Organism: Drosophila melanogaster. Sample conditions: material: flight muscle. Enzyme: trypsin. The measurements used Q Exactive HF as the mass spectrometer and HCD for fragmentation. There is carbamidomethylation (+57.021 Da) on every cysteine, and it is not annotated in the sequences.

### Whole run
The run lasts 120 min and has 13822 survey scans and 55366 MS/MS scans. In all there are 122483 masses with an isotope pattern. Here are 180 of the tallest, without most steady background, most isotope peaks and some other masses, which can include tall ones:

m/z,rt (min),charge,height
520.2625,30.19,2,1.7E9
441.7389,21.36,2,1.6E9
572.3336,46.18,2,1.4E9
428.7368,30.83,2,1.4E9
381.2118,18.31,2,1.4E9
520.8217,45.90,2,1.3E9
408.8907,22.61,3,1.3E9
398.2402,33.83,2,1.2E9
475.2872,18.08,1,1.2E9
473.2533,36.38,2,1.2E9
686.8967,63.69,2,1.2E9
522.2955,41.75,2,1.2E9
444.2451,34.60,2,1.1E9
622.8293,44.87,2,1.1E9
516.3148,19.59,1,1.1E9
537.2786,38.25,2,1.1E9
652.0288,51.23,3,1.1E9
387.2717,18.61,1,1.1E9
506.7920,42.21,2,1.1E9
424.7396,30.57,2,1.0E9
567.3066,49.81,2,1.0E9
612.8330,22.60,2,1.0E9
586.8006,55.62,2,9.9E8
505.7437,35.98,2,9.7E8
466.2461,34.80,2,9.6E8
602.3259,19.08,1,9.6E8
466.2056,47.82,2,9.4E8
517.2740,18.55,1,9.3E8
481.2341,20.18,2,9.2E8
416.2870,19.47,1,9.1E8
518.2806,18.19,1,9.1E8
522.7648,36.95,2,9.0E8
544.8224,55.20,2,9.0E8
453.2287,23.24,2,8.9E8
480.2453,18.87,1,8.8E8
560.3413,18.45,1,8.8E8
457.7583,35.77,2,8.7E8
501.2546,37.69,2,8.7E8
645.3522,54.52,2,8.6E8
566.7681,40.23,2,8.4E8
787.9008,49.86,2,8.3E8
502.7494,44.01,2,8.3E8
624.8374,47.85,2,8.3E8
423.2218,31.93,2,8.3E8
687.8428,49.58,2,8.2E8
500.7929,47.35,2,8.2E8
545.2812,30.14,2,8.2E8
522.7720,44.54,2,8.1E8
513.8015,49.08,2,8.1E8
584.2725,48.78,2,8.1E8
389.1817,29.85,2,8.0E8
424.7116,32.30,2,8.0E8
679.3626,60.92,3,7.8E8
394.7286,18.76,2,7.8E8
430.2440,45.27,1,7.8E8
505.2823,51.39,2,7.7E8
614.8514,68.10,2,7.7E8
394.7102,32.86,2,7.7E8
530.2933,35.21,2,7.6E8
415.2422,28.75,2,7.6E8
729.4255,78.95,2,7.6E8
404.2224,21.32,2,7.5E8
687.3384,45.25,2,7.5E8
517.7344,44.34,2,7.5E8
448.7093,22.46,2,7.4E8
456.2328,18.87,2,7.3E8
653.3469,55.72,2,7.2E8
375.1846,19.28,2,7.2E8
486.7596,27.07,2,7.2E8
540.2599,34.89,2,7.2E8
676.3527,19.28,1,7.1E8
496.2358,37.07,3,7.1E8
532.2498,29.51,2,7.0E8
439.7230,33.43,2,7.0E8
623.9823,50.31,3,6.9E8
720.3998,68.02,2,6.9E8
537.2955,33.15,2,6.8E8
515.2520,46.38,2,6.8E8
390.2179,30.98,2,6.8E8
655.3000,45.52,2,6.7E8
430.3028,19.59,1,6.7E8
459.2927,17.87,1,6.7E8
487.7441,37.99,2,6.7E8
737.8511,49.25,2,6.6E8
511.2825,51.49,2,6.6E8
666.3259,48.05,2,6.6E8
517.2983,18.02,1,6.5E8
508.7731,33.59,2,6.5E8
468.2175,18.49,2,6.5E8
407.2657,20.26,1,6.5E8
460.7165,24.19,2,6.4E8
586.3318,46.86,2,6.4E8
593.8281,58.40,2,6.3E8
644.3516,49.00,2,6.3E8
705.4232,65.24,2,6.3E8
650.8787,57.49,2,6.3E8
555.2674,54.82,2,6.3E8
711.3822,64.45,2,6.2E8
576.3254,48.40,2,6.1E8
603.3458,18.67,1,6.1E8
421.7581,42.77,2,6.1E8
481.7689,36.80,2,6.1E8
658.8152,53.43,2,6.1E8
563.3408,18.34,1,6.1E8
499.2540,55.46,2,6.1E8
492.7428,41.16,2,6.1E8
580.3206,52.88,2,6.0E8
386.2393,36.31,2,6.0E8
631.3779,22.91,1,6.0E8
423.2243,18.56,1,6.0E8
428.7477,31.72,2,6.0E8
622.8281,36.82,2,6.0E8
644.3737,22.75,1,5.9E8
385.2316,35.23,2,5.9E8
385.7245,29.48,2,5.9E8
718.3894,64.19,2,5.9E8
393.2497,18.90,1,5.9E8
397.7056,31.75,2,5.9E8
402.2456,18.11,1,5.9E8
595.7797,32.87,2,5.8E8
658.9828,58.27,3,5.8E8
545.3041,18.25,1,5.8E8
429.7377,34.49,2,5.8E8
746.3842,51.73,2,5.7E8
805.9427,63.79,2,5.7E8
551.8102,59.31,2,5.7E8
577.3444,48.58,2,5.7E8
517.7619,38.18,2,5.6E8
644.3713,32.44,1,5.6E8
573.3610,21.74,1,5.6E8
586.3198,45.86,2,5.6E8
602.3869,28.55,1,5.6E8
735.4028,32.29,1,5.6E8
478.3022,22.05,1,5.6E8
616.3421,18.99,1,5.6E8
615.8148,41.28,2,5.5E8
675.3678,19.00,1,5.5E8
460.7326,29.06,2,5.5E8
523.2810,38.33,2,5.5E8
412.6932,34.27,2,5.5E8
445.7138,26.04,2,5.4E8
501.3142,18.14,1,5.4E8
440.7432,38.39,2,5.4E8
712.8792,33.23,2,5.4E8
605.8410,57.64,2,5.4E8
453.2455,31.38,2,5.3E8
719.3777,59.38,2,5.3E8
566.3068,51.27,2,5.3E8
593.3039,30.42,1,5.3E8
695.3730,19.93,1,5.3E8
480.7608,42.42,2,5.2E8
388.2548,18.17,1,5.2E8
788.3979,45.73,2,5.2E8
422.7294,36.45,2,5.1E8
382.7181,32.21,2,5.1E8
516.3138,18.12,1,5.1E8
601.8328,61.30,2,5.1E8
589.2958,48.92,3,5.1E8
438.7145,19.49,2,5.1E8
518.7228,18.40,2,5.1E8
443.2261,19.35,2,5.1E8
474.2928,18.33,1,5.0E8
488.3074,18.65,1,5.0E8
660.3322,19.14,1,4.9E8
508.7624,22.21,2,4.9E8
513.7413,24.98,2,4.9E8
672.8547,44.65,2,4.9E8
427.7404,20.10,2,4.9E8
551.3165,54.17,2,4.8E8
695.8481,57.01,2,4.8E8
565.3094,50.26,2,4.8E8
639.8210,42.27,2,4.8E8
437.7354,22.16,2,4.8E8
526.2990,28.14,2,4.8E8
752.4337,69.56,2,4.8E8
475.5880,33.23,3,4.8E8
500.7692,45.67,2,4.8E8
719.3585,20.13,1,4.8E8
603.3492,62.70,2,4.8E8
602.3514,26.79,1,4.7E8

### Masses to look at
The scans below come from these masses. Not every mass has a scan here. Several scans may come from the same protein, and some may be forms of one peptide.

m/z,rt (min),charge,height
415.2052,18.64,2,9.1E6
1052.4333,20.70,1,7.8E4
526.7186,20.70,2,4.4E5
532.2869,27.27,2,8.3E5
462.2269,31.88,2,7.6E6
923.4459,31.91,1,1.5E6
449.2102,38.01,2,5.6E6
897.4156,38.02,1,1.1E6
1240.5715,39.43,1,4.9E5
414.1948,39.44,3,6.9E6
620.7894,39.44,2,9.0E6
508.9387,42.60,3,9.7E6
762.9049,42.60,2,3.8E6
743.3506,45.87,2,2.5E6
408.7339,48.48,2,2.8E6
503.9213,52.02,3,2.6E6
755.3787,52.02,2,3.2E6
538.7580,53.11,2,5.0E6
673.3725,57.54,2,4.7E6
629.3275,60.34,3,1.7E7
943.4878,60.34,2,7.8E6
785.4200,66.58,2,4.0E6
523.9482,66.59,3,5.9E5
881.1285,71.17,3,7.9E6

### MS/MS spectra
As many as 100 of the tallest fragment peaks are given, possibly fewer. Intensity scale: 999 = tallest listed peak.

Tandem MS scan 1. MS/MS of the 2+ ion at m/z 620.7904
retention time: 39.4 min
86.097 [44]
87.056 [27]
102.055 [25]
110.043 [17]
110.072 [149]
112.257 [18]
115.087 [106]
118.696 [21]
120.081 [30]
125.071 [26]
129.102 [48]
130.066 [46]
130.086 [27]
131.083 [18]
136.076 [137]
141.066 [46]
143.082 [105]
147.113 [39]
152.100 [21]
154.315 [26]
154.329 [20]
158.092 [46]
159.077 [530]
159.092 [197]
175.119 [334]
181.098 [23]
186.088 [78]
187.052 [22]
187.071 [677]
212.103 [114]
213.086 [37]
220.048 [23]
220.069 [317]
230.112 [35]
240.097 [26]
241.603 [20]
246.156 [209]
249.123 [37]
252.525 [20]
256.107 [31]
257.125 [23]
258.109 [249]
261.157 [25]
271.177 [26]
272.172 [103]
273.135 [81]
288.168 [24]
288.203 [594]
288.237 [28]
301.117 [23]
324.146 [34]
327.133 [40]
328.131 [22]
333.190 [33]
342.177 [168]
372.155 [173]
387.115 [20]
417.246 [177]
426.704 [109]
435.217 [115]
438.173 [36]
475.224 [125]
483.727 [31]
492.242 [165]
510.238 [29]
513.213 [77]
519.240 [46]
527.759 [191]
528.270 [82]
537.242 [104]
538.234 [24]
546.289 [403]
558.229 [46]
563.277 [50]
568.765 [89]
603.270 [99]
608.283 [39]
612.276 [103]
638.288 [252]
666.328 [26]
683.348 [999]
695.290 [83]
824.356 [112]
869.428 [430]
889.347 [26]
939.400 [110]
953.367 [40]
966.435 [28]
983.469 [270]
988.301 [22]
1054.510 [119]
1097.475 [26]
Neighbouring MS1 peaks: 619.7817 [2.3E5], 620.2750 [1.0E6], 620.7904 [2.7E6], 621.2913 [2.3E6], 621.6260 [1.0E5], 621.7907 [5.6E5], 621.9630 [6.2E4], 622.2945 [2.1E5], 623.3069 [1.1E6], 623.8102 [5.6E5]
Assigned peaks:
175.12,y1 +R
288.20,y2 +I
417.25,y3 +E
546.29,y4 +E
683.35,y5 +H
342.18,y5 2+
869.43,y6 +W
435.22,y6 2+
983.47,y7 +N
492.24,y7 2+
1054.51,y8 +A
527.76,y8 2+
563.28,y9 2+ +A
187.07,b2 +DA
258.11,b3 +A
372.16,b4 +N
558.23,b5 +W
695.29,b6 +H
953.37,b8 +EE
158.09,y1-NH3
271.18,y2-NH3
426.70,y6-NH3 2+
966.44,y7-NH3
483.73,y7-NH3 2+
519.24,y8-NH3 2+
240.10,b3-H2O
159.08,a2
230.11,a3
612.28,p-NH3 2+
115.09,internal-AA-CO
143.08,internal-AA
186.09,internal-AN
257.13,internal-AAN
324.15,internal-WH
86.10,immonium L/I
87.06,immonium N
102.06,immonium E
110.07,immonium H
159.09,immonium W
Proposed peptides:
  DAANWHEEIR (99%)
Source protein: GH05406p (mRpS30, Q9VXP3)

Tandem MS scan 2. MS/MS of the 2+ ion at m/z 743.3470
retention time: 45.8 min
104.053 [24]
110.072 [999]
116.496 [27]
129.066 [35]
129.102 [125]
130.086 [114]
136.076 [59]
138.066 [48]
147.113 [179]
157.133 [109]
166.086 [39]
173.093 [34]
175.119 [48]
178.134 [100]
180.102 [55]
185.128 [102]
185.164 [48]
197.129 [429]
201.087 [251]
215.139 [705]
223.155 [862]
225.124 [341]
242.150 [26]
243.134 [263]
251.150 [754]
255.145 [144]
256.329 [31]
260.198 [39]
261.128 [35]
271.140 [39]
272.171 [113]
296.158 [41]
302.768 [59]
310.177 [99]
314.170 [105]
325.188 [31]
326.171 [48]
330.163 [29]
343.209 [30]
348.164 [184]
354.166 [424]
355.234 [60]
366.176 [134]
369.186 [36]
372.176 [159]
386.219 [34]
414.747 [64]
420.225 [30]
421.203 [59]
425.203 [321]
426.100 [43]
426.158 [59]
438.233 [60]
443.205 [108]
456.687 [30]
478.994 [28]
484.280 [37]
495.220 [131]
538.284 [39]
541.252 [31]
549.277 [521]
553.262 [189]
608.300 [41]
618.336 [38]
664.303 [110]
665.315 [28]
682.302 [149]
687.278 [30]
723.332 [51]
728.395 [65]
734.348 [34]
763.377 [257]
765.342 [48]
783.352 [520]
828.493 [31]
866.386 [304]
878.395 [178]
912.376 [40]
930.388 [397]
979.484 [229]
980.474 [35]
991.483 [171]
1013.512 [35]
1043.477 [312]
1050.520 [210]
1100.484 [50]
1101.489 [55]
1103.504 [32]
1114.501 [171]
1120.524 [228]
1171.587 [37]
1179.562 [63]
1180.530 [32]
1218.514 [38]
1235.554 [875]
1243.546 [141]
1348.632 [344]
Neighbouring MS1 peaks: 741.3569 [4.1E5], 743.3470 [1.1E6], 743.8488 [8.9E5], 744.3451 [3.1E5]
Assigned peaks:
175.12,y1 +R
272.17,y2 +P
386.22,y3 +N
549.28,y4 +Y
664.30,y5 +D
763.38,y6 +V
878.40,y7 +D
991.48,y8 +L
1120.52,y9 +E
1235.55,y10 +D
1348.63,y11 +L
251.15,b2 +HL
366.18,b3 +D
495.22,b4 +E
608.30,b5 +L
723.33,b6 +D
1100.48,b9 +VDY
255.15,y2-NH3
369.19,y3-NH3
1103.50,y9-NH3
1218.51,y10-NH3
348.16,b3-H2O
223.16,a2
734.35,p-H2O 2+
110.07,immonium H
136.08,immonium Y
1101.49,b9 iso1
Proposed peptides:
  HLDELDVDYNPR (90%)
Source protein: GH05406p (mRpS30, Q9VXP3)
Probable second peptide in the scan: ELEALM[Oxidation]TEDQYK (2+), giving y1 147.11, b2 243.13, y2 310.18, b3 372.18, y3 438.23, y4 553.26, y5 682.30, y6 783.35, y7 930.39, y9 1114.50, y10 1243.55

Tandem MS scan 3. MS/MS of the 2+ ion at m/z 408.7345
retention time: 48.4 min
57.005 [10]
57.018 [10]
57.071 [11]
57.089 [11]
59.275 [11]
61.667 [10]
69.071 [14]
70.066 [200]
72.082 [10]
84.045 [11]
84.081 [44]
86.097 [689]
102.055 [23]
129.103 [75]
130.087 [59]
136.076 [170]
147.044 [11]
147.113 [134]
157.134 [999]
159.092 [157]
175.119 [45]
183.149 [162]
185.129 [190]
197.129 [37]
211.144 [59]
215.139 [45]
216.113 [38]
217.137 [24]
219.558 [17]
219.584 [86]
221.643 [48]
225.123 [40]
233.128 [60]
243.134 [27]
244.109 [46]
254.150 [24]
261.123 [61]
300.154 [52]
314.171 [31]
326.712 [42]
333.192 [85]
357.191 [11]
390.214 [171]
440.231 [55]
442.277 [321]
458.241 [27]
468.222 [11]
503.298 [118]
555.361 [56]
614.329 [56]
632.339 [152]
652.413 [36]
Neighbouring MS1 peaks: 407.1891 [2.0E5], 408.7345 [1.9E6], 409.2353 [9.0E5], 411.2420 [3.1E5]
Assigned peaks:
147.11,y1 +K
333.19,y2 +W
390.21,y3 +G
503.30,y4 +L
632.34,y5 +E
185.13,b2 +AI
314.17,b3 +E
129.10,y1-H2O
130.09,y1-NH3
614.33,y5-H2O
157.13,a2
215.14,internal-IE-CO
216.11,internal-GW-CO
225.12,internal-IE-H2O
243.13,internal-IE
244.11,internal-GW
300.15,internal-ELG
357.19,internal-LGW
84.05,immonium E-H2O
84.08,immonium K-NH3
86.10,immonium L/I
102.06,immonium E
159.09,immonium W
Proposed peptides:
  AIELGWK (95%)
Source protein: Mitochondrial ribosomal protein S11 (mRpS11, Q9VEN6)

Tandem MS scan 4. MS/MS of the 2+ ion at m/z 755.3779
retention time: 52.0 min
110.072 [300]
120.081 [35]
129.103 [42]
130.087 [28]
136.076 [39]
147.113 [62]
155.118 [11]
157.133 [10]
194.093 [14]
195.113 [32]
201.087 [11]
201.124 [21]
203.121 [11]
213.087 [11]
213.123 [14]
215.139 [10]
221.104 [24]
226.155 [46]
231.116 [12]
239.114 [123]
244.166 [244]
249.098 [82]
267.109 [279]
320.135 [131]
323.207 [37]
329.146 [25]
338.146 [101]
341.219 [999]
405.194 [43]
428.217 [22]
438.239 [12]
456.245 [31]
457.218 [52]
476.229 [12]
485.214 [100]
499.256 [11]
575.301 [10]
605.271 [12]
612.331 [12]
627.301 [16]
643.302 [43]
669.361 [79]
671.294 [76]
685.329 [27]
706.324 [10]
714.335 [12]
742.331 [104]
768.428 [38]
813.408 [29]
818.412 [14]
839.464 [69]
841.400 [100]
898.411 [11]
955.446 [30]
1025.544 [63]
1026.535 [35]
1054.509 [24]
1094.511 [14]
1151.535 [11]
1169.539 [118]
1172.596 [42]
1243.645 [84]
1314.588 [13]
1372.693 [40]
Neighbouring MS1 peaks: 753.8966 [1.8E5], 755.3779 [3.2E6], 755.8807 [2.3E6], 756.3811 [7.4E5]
Assigned peaks:
147.11,y1 +K
244.17,y2 +P
341.22,y3 +P
456.25,y4 +D
612.33,y6 +GV
669.36,y7 +G
768.43,y8 +V
839.46,y9 +A
1025.54,y10 +W
1243.65,y12 +AF
1372.69,y13 +E
267.11,b2 +HE
338.15,b3 +A
485.21,b4 +F
671.29,b5 +W
742.33,b6 +A
841.40,b7 +V
898.41,b8 +G
955.45,b9 +G
1054.51,b10 +V
1169.54,b11 +D
129.10,y1-H2O
130.09,y1-NH3
226.16,y2-H2O
323.21,y3-H2O
438.24,y4-H2O
249.10,b2-H2O
320.14,b3-H2O
1151.54,b11-H2O
239.11,a2
457.22,a4
643.30,a5
714.34,a6
813.41,a7
195.11,internal-PP
201.09,internal-EA
213.09,internal-DP
329.15,internal-GGVD
405.19,internal-AFW
476.23,internal-AFWA
110.07,immonium H
120.08,immonium F
Proposed peptides:
  HEAFWAVGGVDPPK (99%)
Source protein: GH05406p (mRpS30, Q9VXP3)

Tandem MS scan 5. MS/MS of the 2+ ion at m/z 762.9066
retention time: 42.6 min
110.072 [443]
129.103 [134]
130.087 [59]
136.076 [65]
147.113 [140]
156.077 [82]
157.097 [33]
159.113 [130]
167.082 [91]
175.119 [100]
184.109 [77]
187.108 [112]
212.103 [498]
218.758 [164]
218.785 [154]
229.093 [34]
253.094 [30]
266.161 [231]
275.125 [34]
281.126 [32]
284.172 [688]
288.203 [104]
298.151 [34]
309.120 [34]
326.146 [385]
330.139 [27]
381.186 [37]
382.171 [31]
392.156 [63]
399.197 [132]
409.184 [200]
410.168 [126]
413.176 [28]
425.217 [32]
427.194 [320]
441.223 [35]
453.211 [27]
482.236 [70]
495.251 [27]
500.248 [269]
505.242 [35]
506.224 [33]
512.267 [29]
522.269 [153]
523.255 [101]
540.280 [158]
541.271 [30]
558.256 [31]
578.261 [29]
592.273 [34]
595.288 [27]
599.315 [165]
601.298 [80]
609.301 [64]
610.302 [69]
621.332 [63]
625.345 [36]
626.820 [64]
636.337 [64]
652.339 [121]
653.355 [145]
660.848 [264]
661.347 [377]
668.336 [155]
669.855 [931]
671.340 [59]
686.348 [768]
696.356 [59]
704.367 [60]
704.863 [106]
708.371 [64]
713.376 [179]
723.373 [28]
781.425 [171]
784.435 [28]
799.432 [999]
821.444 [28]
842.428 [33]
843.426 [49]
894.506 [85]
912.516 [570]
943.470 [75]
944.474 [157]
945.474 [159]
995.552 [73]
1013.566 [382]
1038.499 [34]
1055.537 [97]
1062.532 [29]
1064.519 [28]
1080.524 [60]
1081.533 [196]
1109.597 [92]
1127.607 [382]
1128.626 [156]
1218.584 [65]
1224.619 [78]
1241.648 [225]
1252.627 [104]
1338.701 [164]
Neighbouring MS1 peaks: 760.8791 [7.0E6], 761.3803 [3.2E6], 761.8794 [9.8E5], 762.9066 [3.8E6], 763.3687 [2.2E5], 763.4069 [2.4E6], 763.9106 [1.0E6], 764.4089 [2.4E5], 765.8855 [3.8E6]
Assigned peaks:
147.11,y1 +K
284.17,y2 +H
399.20,y3 +D
500.25,y4 +T
599.32,y5 +V
686.35,y6 +S
799.43,y7 +I
912.52,y8 +I
1013.57,y9 +T
1127.61,y10 +N
621.33,y11 2+ +N
1338.70,y12 +P
669.86,y12 2+
713.38,y13 2+ +S
187.11,b2 +VS
1241.65,b12
129.10,y1-H2O
130.09,y1-NH3
266.16,y2-H2O
381.19,y3-H2O
382.17,y3-NH3
482.24,y4-H2O
668.34,y6-H2O
781.43,y7-H2O
894.51,y8-H2O
995.55,y9-H2O
660.85,y12-H2O 2+
661.35,y12-NH3 2+
704.37,y13-H2O 2+
704.86,y13-NH3 2+
595.29,b6-H2O
708.37,b7-H2O
1224.62,b12-NH3
159.11,a2
184.11,internal-PN-CO
212.10,internal-PN
229.09,internal-NN
253.09,internal-DH
326.15,internal-PNN
330.14,internal-NNT
413.18,internal-SPNN
427.19,internal-PNNT
453.21,internal-VTDH
540.28,internal-PNNTI
110.07,immonium H
Proposed peptides:
  VSPNNTIISVTDHK (99%)
Source protein: Mitochondrial ribosomal protein S11 (mRpS11, Q9VEN6)

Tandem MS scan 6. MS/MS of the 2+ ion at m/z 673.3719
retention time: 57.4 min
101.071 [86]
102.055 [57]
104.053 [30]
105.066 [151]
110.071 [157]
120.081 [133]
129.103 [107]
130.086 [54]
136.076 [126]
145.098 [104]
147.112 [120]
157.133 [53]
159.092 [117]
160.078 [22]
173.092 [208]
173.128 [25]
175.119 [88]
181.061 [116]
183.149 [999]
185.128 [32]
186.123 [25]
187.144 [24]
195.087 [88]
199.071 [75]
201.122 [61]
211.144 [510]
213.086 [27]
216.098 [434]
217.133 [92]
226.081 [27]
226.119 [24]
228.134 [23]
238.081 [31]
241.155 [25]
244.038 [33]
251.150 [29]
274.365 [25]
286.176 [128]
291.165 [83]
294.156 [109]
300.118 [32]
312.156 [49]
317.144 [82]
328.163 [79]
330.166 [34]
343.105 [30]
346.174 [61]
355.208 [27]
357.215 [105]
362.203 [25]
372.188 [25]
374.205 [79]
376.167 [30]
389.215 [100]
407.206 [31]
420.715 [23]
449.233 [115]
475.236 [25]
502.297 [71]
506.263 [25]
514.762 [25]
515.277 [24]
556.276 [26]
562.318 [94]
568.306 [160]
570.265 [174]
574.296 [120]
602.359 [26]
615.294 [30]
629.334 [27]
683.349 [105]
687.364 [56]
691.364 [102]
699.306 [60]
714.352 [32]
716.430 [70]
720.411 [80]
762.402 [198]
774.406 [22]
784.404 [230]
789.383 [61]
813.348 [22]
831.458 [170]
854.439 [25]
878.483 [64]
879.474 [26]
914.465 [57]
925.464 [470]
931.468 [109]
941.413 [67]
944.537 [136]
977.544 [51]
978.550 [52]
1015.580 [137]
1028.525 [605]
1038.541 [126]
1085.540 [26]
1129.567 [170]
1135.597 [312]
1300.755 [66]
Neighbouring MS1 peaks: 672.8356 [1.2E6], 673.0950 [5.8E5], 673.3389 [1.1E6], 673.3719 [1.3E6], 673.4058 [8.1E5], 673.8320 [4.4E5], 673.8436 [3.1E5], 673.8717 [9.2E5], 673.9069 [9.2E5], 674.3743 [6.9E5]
Assigned peaks:
147.11,y1 +K
291.17,y3 +SG
362.20,y4 +A
449.23,y5 +S
562.32,y6 +I
691.36,y7 +E
762.40,y8 +A
925.46,y9 +Y
1038.54,y10 +L
1135.60,y11 +P
568.31,y11 2+
211.14,b2 +PL
129.10,y1-H2O
130.09,y1-NH3
186.12,y2-H2O
183.15,a2
216.10,internal-ASG
312.16,internal-EIS-H2O
330.17,internal-EIS
374.21,internal-PLY
102.06,immonium E
136.08,immonium Y
Proposed peptides:
  PLPLYAEISASGK (99%)
Source protein: GH05406p (mRpS30, Q9VXP3)

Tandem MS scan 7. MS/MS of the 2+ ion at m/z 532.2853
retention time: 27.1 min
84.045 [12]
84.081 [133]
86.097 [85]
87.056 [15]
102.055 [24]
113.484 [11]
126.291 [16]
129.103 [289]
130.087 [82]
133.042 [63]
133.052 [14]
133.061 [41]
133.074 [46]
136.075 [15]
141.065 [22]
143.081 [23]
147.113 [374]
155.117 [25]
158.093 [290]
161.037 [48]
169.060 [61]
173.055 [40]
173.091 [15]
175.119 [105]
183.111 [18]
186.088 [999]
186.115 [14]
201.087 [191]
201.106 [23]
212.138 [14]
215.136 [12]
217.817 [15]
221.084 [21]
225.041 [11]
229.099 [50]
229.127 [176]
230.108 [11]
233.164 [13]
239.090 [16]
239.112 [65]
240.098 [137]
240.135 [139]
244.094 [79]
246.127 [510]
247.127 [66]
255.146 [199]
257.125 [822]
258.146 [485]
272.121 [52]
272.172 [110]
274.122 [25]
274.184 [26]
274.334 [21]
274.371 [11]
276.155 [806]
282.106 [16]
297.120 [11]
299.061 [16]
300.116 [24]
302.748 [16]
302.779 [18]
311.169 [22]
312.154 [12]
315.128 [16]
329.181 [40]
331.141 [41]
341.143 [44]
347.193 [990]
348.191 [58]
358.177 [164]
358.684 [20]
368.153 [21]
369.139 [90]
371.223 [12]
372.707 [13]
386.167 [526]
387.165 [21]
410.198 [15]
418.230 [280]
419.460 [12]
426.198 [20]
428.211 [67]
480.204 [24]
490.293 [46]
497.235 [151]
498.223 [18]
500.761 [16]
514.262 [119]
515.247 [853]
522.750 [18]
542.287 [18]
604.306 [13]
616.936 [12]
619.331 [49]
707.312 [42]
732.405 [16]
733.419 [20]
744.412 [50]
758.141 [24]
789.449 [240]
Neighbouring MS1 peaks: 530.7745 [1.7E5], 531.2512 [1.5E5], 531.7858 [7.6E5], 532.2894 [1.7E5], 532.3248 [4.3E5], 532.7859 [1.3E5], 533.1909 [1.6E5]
Assigned peaks: no assignments
Proposed peptides: unknown

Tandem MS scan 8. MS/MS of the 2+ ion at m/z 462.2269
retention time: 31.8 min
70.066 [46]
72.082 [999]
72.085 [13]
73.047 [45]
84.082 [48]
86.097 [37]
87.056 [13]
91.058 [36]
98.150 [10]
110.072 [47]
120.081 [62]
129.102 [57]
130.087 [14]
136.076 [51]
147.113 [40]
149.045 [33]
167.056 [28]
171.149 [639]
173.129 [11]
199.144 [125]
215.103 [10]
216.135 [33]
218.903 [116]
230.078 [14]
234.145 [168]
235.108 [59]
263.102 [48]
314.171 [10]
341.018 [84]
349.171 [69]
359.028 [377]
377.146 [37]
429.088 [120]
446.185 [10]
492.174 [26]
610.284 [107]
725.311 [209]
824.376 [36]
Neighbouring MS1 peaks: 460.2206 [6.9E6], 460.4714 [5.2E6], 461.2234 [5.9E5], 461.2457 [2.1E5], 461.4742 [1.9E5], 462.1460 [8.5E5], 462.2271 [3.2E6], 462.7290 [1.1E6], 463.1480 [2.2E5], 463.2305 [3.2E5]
Assigned peaks:
147.11,y1 +K
234.15,y2 +S
349.17,y3 +D
610.28,y5 +FN
725.31,y6 +D
824.38,y7 +V
199.14,b2 +VV
314.17,b3 +D
129.10,y1-H2O
130.09,y1-NH3
216.14,y2-H2O
446.19,y4-NH3
171.15,a2
215.10,internal-VD
230.08,internal-ND
235.11,internal-DF-CO
263.10,internal-DF
377.15,internal-DFN
492.17,internal-DFND
72.08,immonium V
84.08,immonium K-NH3
87.06,immonium N
120.08,immonium F
Proposed peptides:
  VVDFNDSK (99%)
Source protein: GH05406p (mRpS30, Q9VXP3)

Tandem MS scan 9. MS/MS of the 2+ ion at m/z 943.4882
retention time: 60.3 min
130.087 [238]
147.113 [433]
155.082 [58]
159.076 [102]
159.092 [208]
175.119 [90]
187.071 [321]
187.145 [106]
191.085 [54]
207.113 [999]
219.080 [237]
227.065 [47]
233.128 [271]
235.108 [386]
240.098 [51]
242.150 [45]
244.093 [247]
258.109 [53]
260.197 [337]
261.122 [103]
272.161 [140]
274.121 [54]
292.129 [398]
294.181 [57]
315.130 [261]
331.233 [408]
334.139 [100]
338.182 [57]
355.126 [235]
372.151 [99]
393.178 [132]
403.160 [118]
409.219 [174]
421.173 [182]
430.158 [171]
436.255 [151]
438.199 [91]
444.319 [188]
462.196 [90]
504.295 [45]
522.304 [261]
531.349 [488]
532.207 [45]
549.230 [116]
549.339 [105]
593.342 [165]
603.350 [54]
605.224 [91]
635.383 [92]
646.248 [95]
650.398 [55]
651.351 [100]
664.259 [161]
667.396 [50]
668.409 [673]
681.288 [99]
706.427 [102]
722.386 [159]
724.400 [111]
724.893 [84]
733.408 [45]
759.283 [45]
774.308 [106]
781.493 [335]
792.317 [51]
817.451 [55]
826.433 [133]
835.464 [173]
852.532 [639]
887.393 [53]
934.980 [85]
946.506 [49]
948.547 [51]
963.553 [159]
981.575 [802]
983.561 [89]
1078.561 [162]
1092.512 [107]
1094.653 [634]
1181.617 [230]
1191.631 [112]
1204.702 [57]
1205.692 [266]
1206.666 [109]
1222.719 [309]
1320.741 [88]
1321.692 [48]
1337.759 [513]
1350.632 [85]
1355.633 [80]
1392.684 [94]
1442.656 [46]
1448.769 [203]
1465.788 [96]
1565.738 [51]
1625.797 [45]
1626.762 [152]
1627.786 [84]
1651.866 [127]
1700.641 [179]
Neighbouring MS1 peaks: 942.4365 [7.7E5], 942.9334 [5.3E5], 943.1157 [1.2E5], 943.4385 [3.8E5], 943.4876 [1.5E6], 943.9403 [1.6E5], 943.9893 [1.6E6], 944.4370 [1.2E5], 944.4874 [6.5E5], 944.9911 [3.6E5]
Assigned peaks:
147.11,y1 +K
260.20,y2 +I
331.23,y3 +A
444.32,y4 +L
531.35,y5 +S
668.41,y6 +H
781.49,y7 +L
852.53,y8 +A
981.58,y9 +E
1094.65,y10 +L
1222.72,y11 +Q
1337.76,y12 +D
1465.79,y13 +Q
733.41,y13 2+
1651.87,y15 +GE
826.43,y15 2+
235.11,b2 +SF
292.13,b3 +G
421.17,b4 +E
549.23,b5 +Q
664.26,b6 +D
792.32,b7 +Q
1355.63,b12
1442.66,b13 +S
1626.76,b15 +LA
130.09,y1-NH3
650.40,y6-H2O
963.55,y9-H2O
1204.70,y11-H2O
1205.69,y11-NH3
603.35,y11-NH3 2+
1448.77,y13-NH3
724.40,y13-H2O 2+
724.89,y13-NH3 2+
274.12,b3-H2O
403.16,b4-H2O
532.21,b5-NH3
646.25,b6-H2O
774.31,b7-H2O
887.39,b8-H2O
207.11,a2
393.18,a4
934.98,p-NH3 2+
159.08,internal-GE-CO
187.07,internal-GE
240.10,internal-EQ-H2O
242.15,internal-QL
244.09,internal-QD
258.11,internal-EQ
272.16,internal-SLA
315.13,internal-GEQ
334.14,internal-FGE
338.18,internal-LHS
372.15,internal-QDQ
409.22,internal-ALHS
430.16,internal-GEQD
462.20,internal-FGEQ
Proposed peptides:
  SFGEQDQLEALHSLAIK (99%)
Source protein: GH05406p (mRpS30, Q9VXP3)

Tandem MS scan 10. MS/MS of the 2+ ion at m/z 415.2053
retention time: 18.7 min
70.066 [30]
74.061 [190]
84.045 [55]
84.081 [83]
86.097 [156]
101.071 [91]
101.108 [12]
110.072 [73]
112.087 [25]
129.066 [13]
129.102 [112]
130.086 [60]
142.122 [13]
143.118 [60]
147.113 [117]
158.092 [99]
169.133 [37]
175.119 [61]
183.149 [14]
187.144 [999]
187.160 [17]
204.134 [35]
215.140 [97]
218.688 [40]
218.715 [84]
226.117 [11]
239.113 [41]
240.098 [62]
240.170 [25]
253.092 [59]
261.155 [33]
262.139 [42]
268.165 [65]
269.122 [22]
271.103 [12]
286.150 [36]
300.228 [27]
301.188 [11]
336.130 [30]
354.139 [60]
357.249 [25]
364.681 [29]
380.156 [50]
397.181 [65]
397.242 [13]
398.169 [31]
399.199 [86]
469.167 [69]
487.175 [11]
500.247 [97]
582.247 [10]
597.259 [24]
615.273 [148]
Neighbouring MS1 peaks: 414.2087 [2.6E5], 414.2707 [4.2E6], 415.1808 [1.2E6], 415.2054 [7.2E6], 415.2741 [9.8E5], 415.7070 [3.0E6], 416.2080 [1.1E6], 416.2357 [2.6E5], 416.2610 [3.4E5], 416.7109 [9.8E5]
Assigned peaks:
147.11,y1 +K
262.14,y2 +D
399.20,y3 +H
500.25,y4 +T
615.27,y5 +D
364.68,y6 2+ +L
215.14,b2 +TL
129.10,y1-H2O
130.09,y1-NH3
597.26,y5-H2O
74.06,a1
187.14,a2
239.11,internal-TH
253.09,internal-HD
336.13,internal-DTH-H2O
354.14,internal-DTH
469.17,internal-DTHD
84.08,immonium K-NH3
86.10,immonium L/I
101.11,immonium K
110.07,immonium H
Proposed peptides:
  TLDTHDK (99%)
Source protein: GH05406p (mRpS30, Q9VXP3)

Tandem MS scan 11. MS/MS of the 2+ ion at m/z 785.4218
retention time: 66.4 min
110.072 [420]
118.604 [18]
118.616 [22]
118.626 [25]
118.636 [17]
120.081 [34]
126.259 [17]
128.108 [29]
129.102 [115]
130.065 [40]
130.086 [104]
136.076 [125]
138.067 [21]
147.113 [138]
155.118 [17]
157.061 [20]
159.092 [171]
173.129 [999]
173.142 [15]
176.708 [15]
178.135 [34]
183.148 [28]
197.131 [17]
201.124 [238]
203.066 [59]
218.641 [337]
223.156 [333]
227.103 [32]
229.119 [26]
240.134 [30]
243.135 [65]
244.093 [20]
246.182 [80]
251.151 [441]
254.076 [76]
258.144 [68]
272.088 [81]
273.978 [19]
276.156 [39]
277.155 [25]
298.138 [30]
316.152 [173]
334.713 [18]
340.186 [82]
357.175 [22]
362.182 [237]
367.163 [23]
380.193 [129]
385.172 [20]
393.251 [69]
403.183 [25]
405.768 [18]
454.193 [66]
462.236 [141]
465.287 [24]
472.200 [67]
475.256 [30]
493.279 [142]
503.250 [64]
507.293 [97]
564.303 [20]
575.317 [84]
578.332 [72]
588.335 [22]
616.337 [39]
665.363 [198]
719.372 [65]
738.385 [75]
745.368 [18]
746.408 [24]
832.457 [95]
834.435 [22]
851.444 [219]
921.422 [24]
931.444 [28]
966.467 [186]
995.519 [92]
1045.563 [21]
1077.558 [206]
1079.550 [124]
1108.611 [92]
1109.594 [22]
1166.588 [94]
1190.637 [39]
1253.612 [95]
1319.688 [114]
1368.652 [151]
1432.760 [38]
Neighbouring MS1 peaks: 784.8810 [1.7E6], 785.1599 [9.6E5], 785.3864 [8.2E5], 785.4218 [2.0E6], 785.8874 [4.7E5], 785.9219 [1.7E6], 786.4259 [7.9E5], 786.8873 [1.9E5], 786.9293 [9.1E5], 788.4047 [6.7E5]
Assigned peaks:
147.11,y1 +K
276.16,y2 +E
462.24,y3 +W
575.32,y4 +L
738.39,y5 +Y
1077.56,y8 +PEI
1190.64,y9 +L
1319.69,y10 +E
1432.76,y11 +L
251.15,b2 +HL
380.19,b3 +E
493.28,b4 +L
719.37,b6 +PE
832.46,b7 +I
995.52,b8 +Y
1108.61,b9 +L
129.10,y1-H2O
130.09,y1-NH3
258.14,y2-H2O
834.44,y6-NH3
362.18,b3-H2O
223.16,a2
227.10,internal-PE
243.14,internal-LE
277.16,internal-IY
340.19,internal-ELP
503.25,internal-PEIY
616.34,internal-PEIYL
110.07,immonium H
136.08,immonium Y
159.09,immonium W
Proposed peptides:
  HLELPEIYLWEK (99%)
Source protein: GH05406p (mRpS30, Q9VXP3)
Probable second peptide in the scan: SIDSSLDWSANFVK (2+), giving b2 201.12, y2 246.18, b3 316.15, y3 393.25, b4 403.18, y4 507.29, y5 578.33, y6 665.36, y7 851.44, y8 966.47, y9 1079.55, y10 1166.59, y11 1253.61, y12 1368.65

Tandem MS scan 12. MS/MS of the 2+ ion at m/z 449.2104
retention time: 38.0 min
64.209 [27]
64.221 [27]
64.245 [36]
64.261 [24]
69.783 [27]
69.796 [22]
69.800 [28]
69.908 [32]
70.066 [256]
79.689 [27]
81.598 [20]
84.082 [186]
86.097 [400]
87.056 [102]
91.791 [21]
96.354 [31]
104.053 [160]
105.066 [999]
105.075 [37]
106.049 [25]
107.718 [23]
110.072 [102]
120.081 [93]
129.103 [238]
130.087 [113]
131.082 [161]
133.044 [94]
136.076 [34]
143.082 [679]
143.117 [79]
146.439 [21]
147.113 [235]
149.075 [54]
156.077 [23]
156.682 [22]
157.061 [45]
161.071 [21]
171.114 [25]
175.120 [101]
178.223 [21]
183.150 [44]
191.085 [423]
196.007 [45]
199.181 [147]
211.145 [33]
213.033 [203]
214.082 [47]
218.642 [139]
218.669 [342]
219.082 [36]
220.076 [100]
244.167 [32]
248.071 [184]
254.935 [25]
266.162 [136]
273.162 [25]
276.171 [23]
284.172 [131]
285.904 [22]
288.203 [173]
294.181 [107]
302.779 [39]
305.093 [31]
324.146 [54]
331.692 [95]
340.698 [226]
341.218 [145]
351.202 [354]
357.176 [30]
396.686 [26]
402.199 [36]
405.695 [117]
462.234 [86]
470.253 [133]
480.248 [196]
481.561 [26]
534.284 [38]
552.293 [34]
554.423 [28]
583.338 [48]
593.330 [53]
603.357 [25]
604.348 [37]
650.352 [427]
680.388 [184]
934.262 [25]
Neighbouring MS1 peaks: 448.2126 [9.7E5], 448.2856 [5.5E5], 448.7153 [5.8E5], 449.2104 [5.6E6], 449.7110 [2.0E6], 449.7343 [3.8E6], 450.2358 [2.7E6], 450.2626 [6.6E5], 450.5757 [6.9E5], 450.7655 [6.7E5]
Assigned peaks:
147.11,y1 +K
294.18,y2 +F
351.20,y3 +G
480.25,y4 +E
593.33,y5 +I
650.35,y6 +G
405.70,y7 2+ +C
248.07,b2 +SC
305.09,b3 +G
129.10,y1-H2O
130.09,y1-NH3
276.17,y2-H2O
462.23,y4-H2O
396.69,y7-H2O 2+
220.08,a2
357.18,internal-GIEG
84.08,immonium K-NH3
86.10,immonium L/I
120.08,immonium F
133.04,immonium C(cam)
Proposed peptides:
  SCGIEGFK (99%)
Source protein: Mitochondrial ribosomal protein S11 (mRpS11, Q9VEN6)

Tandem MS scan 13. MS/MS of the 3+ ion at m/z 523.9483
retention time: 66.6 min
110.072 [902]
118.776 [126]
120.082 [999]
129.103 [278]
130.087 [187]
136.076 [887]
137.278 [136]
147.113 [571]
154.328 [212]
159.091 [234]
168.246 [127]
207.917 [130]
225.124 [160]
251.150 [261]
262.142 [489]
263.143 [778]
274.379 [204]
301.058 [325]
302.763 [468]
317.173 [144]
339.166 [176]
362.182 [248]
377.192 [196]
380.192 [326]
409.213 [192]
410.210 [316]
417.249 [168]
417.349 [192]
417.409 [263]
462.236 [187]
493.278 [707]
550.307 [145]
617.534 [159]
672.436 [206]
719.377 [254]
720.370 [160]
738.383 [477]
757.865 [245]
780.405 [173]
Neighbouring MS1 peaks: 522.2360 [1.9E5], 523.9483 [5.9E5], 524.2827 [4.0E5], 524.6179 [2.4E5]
Same neutral mass as scan 11, at another charge and at about the same time. The peaks in common include that scan's b2, b3, b4, b6, y1, y3 and y5.
Assigned peaks:
147.11,y1 +K
462.24,y3 +WE
738.38,y5 +YL
251.15,b2 +HL
380.19,b3 +E
493.28,b4 +L
719.38,b6 +PE
129.10,y1-H2O
130.09,y1-NH3
720.37,y5-H2O
362.18,b3-H2O
110.07,immonium H
136.08,immonium Y
159.09,immonium W
Proposed peptides:
  HLELPEIYLWEK (99%)
Source protein: GH05406p (mRpS30, Q9VXP3)

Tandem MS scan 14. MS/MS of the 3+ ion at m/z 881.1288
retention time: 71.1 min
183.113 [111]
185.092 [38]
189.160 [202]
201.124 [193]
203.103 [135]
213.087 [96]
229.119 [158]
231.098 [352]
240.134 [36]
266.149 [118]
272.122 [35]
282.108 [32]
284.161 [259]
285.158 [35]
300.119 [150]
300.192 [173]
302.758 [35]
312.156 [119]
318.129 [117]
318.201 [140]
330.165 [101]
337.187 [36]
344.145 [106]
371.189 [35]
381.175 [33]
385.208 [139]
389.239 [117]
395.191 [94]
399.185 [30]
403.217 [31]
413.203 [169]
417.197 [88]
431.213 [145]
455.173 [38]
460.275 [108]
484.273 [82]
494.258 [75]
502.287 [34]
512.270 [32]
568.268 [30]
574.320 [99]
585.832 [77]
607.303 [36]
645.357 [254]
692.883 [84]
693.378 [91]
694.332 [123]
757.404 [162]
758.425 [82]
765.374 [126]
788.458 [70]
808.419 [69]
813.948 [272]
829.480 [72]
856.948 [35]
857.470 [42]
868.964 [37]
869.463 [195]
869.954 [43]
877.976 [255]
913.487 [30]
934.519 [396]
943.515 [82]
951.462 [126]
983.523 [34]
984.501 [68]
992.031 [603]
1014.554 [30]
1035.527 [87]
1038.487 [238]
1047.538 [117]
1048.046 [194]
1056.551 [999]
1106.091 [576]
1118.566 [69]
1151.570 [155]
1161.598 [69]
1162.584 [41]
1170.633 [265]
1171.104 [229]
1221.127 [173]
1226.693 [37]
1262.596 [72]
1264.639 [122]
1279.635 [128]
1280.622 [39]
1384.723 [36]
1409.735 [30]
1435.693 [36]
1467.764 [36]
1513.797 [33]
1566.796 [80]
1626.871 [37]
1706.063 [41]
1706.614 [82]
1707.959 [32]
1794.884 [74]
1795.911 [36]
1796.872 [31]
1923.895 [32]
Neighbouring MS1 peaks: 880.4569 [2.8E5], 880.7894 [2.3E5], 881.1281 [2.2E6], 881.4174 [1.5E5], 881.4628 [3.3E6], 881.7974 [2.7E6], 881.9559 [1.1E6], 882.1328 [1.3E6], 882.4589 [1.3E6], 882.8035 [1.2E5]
Assigned peaks: no assignments
Proposed peptides: no peptide assigned
Part of the spectrum fits: LDVGVQLSWASGTSNTK (2+), giving b2 229.12, b4 385.21, b5 484.27, y6 607.30, y7 694.33, y8 765.37, y10 1038.49, y11 1151.57, y12 1279.64

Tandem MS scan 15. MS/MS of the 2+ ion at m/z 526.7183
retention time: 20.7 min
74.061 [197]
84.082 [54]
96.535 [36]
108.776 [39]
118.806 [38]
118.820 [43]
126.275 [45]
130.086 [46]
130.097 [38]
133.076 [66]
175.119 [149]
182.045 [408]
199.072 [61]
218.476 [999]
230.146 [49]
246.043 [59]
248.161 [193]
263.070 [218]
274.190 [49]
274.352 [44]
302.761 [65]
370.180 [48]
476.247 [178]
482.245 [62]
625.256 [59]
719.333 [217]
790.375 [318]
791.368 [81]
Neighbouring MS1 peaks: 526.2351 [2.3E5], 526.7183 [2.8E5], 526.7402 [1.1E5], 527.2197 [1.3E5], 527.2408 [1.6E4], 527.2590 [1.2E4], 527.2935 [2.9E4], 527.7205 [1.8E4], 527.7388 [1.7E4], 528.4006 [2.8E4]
Assigned peaks:
175.12,y1 +R
476.25,y4 +SVD
719.33,y6 +NE
790.38,y7 +A
263.07,b2 +DM[Oxidation]
199.07,b2-CH4SO
Proposed peptides:
  DM[Oxidation]ANESVDR (99%)
Source protein: GH05406p (mRpS30, Q9VXP3)

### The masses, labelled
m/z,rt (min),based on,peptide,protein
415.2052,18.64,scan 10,TLDTHDK,mRpS30
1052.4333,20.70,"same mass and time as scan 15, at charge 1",DM[Oxidation]ANESVDR,mRpS30
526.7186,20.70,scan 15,DM[Oxidation]ANESVDR,mRpS30
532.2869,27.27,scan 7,unlabelled,-
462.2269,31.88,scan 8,VVDFNDSK,mRpS30
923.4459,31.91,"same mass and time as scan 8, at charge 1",VVDFNDSK,mRpS30
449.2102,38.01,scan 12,SCGIEGFK,mRpS11
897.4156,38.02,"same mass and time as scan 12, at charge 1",SCGIEGFK,mRpS11
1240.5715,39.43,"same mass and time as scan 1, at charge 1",DAANWHEEIR,mRpS30
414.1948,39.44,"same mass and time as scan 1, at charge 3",DAANWHEEIR,mRpS30
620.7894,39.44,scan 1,DAANWHEEIR,mRpS30
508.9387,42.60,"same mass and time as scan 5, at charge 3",VSPNNTIISVTDHK,mRpS11
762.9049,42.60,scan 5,VSPNNTIISVTDHK,mRpS11
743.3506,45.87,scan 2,HLDELDVDYNPR,mRpS30
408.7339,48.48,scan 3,AIELGWK,mRpS11
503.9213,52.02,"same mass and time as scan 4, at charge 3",HEAFWAVGGVDPPK,mRpS30
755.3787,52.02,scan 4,HEAFWAVGGVDPPK,mRpS30
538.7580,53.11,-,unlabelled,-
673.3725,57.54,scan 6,PLPLYAEISASGK,mRpS30
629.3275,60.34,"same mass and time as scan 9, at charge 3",SFGEQDQLEALHSLAIK,mRpS30
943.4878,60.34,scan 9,SFGEQDQLEALHSLAIK,mRpS30
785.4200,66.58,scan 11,HLELPEIYLWEK,mRpS30
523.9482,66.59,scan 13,HLELPEIYLWEK,mRpS30
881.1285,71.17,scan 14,unlabelled,-

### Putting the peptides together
- Scans 1, 2, 4, 6, 8, 9, 10, 11, 13 and 15: 9 peptides of GH05406p (mRpS30, Q9VXP3). These scans cover residues 50-59, 81-88, 195-220, 234-242, 329-345, 413-425, 488-499 and 527-533 of its 557 residues.
- Scans 3, 5 and 12: 3 peptides of Mitochondrial ribosomal protein S11 (mRpS11, Q9VEN6). These scans cover residues 96-109, 117-124 and 145-151 of its 200 residues.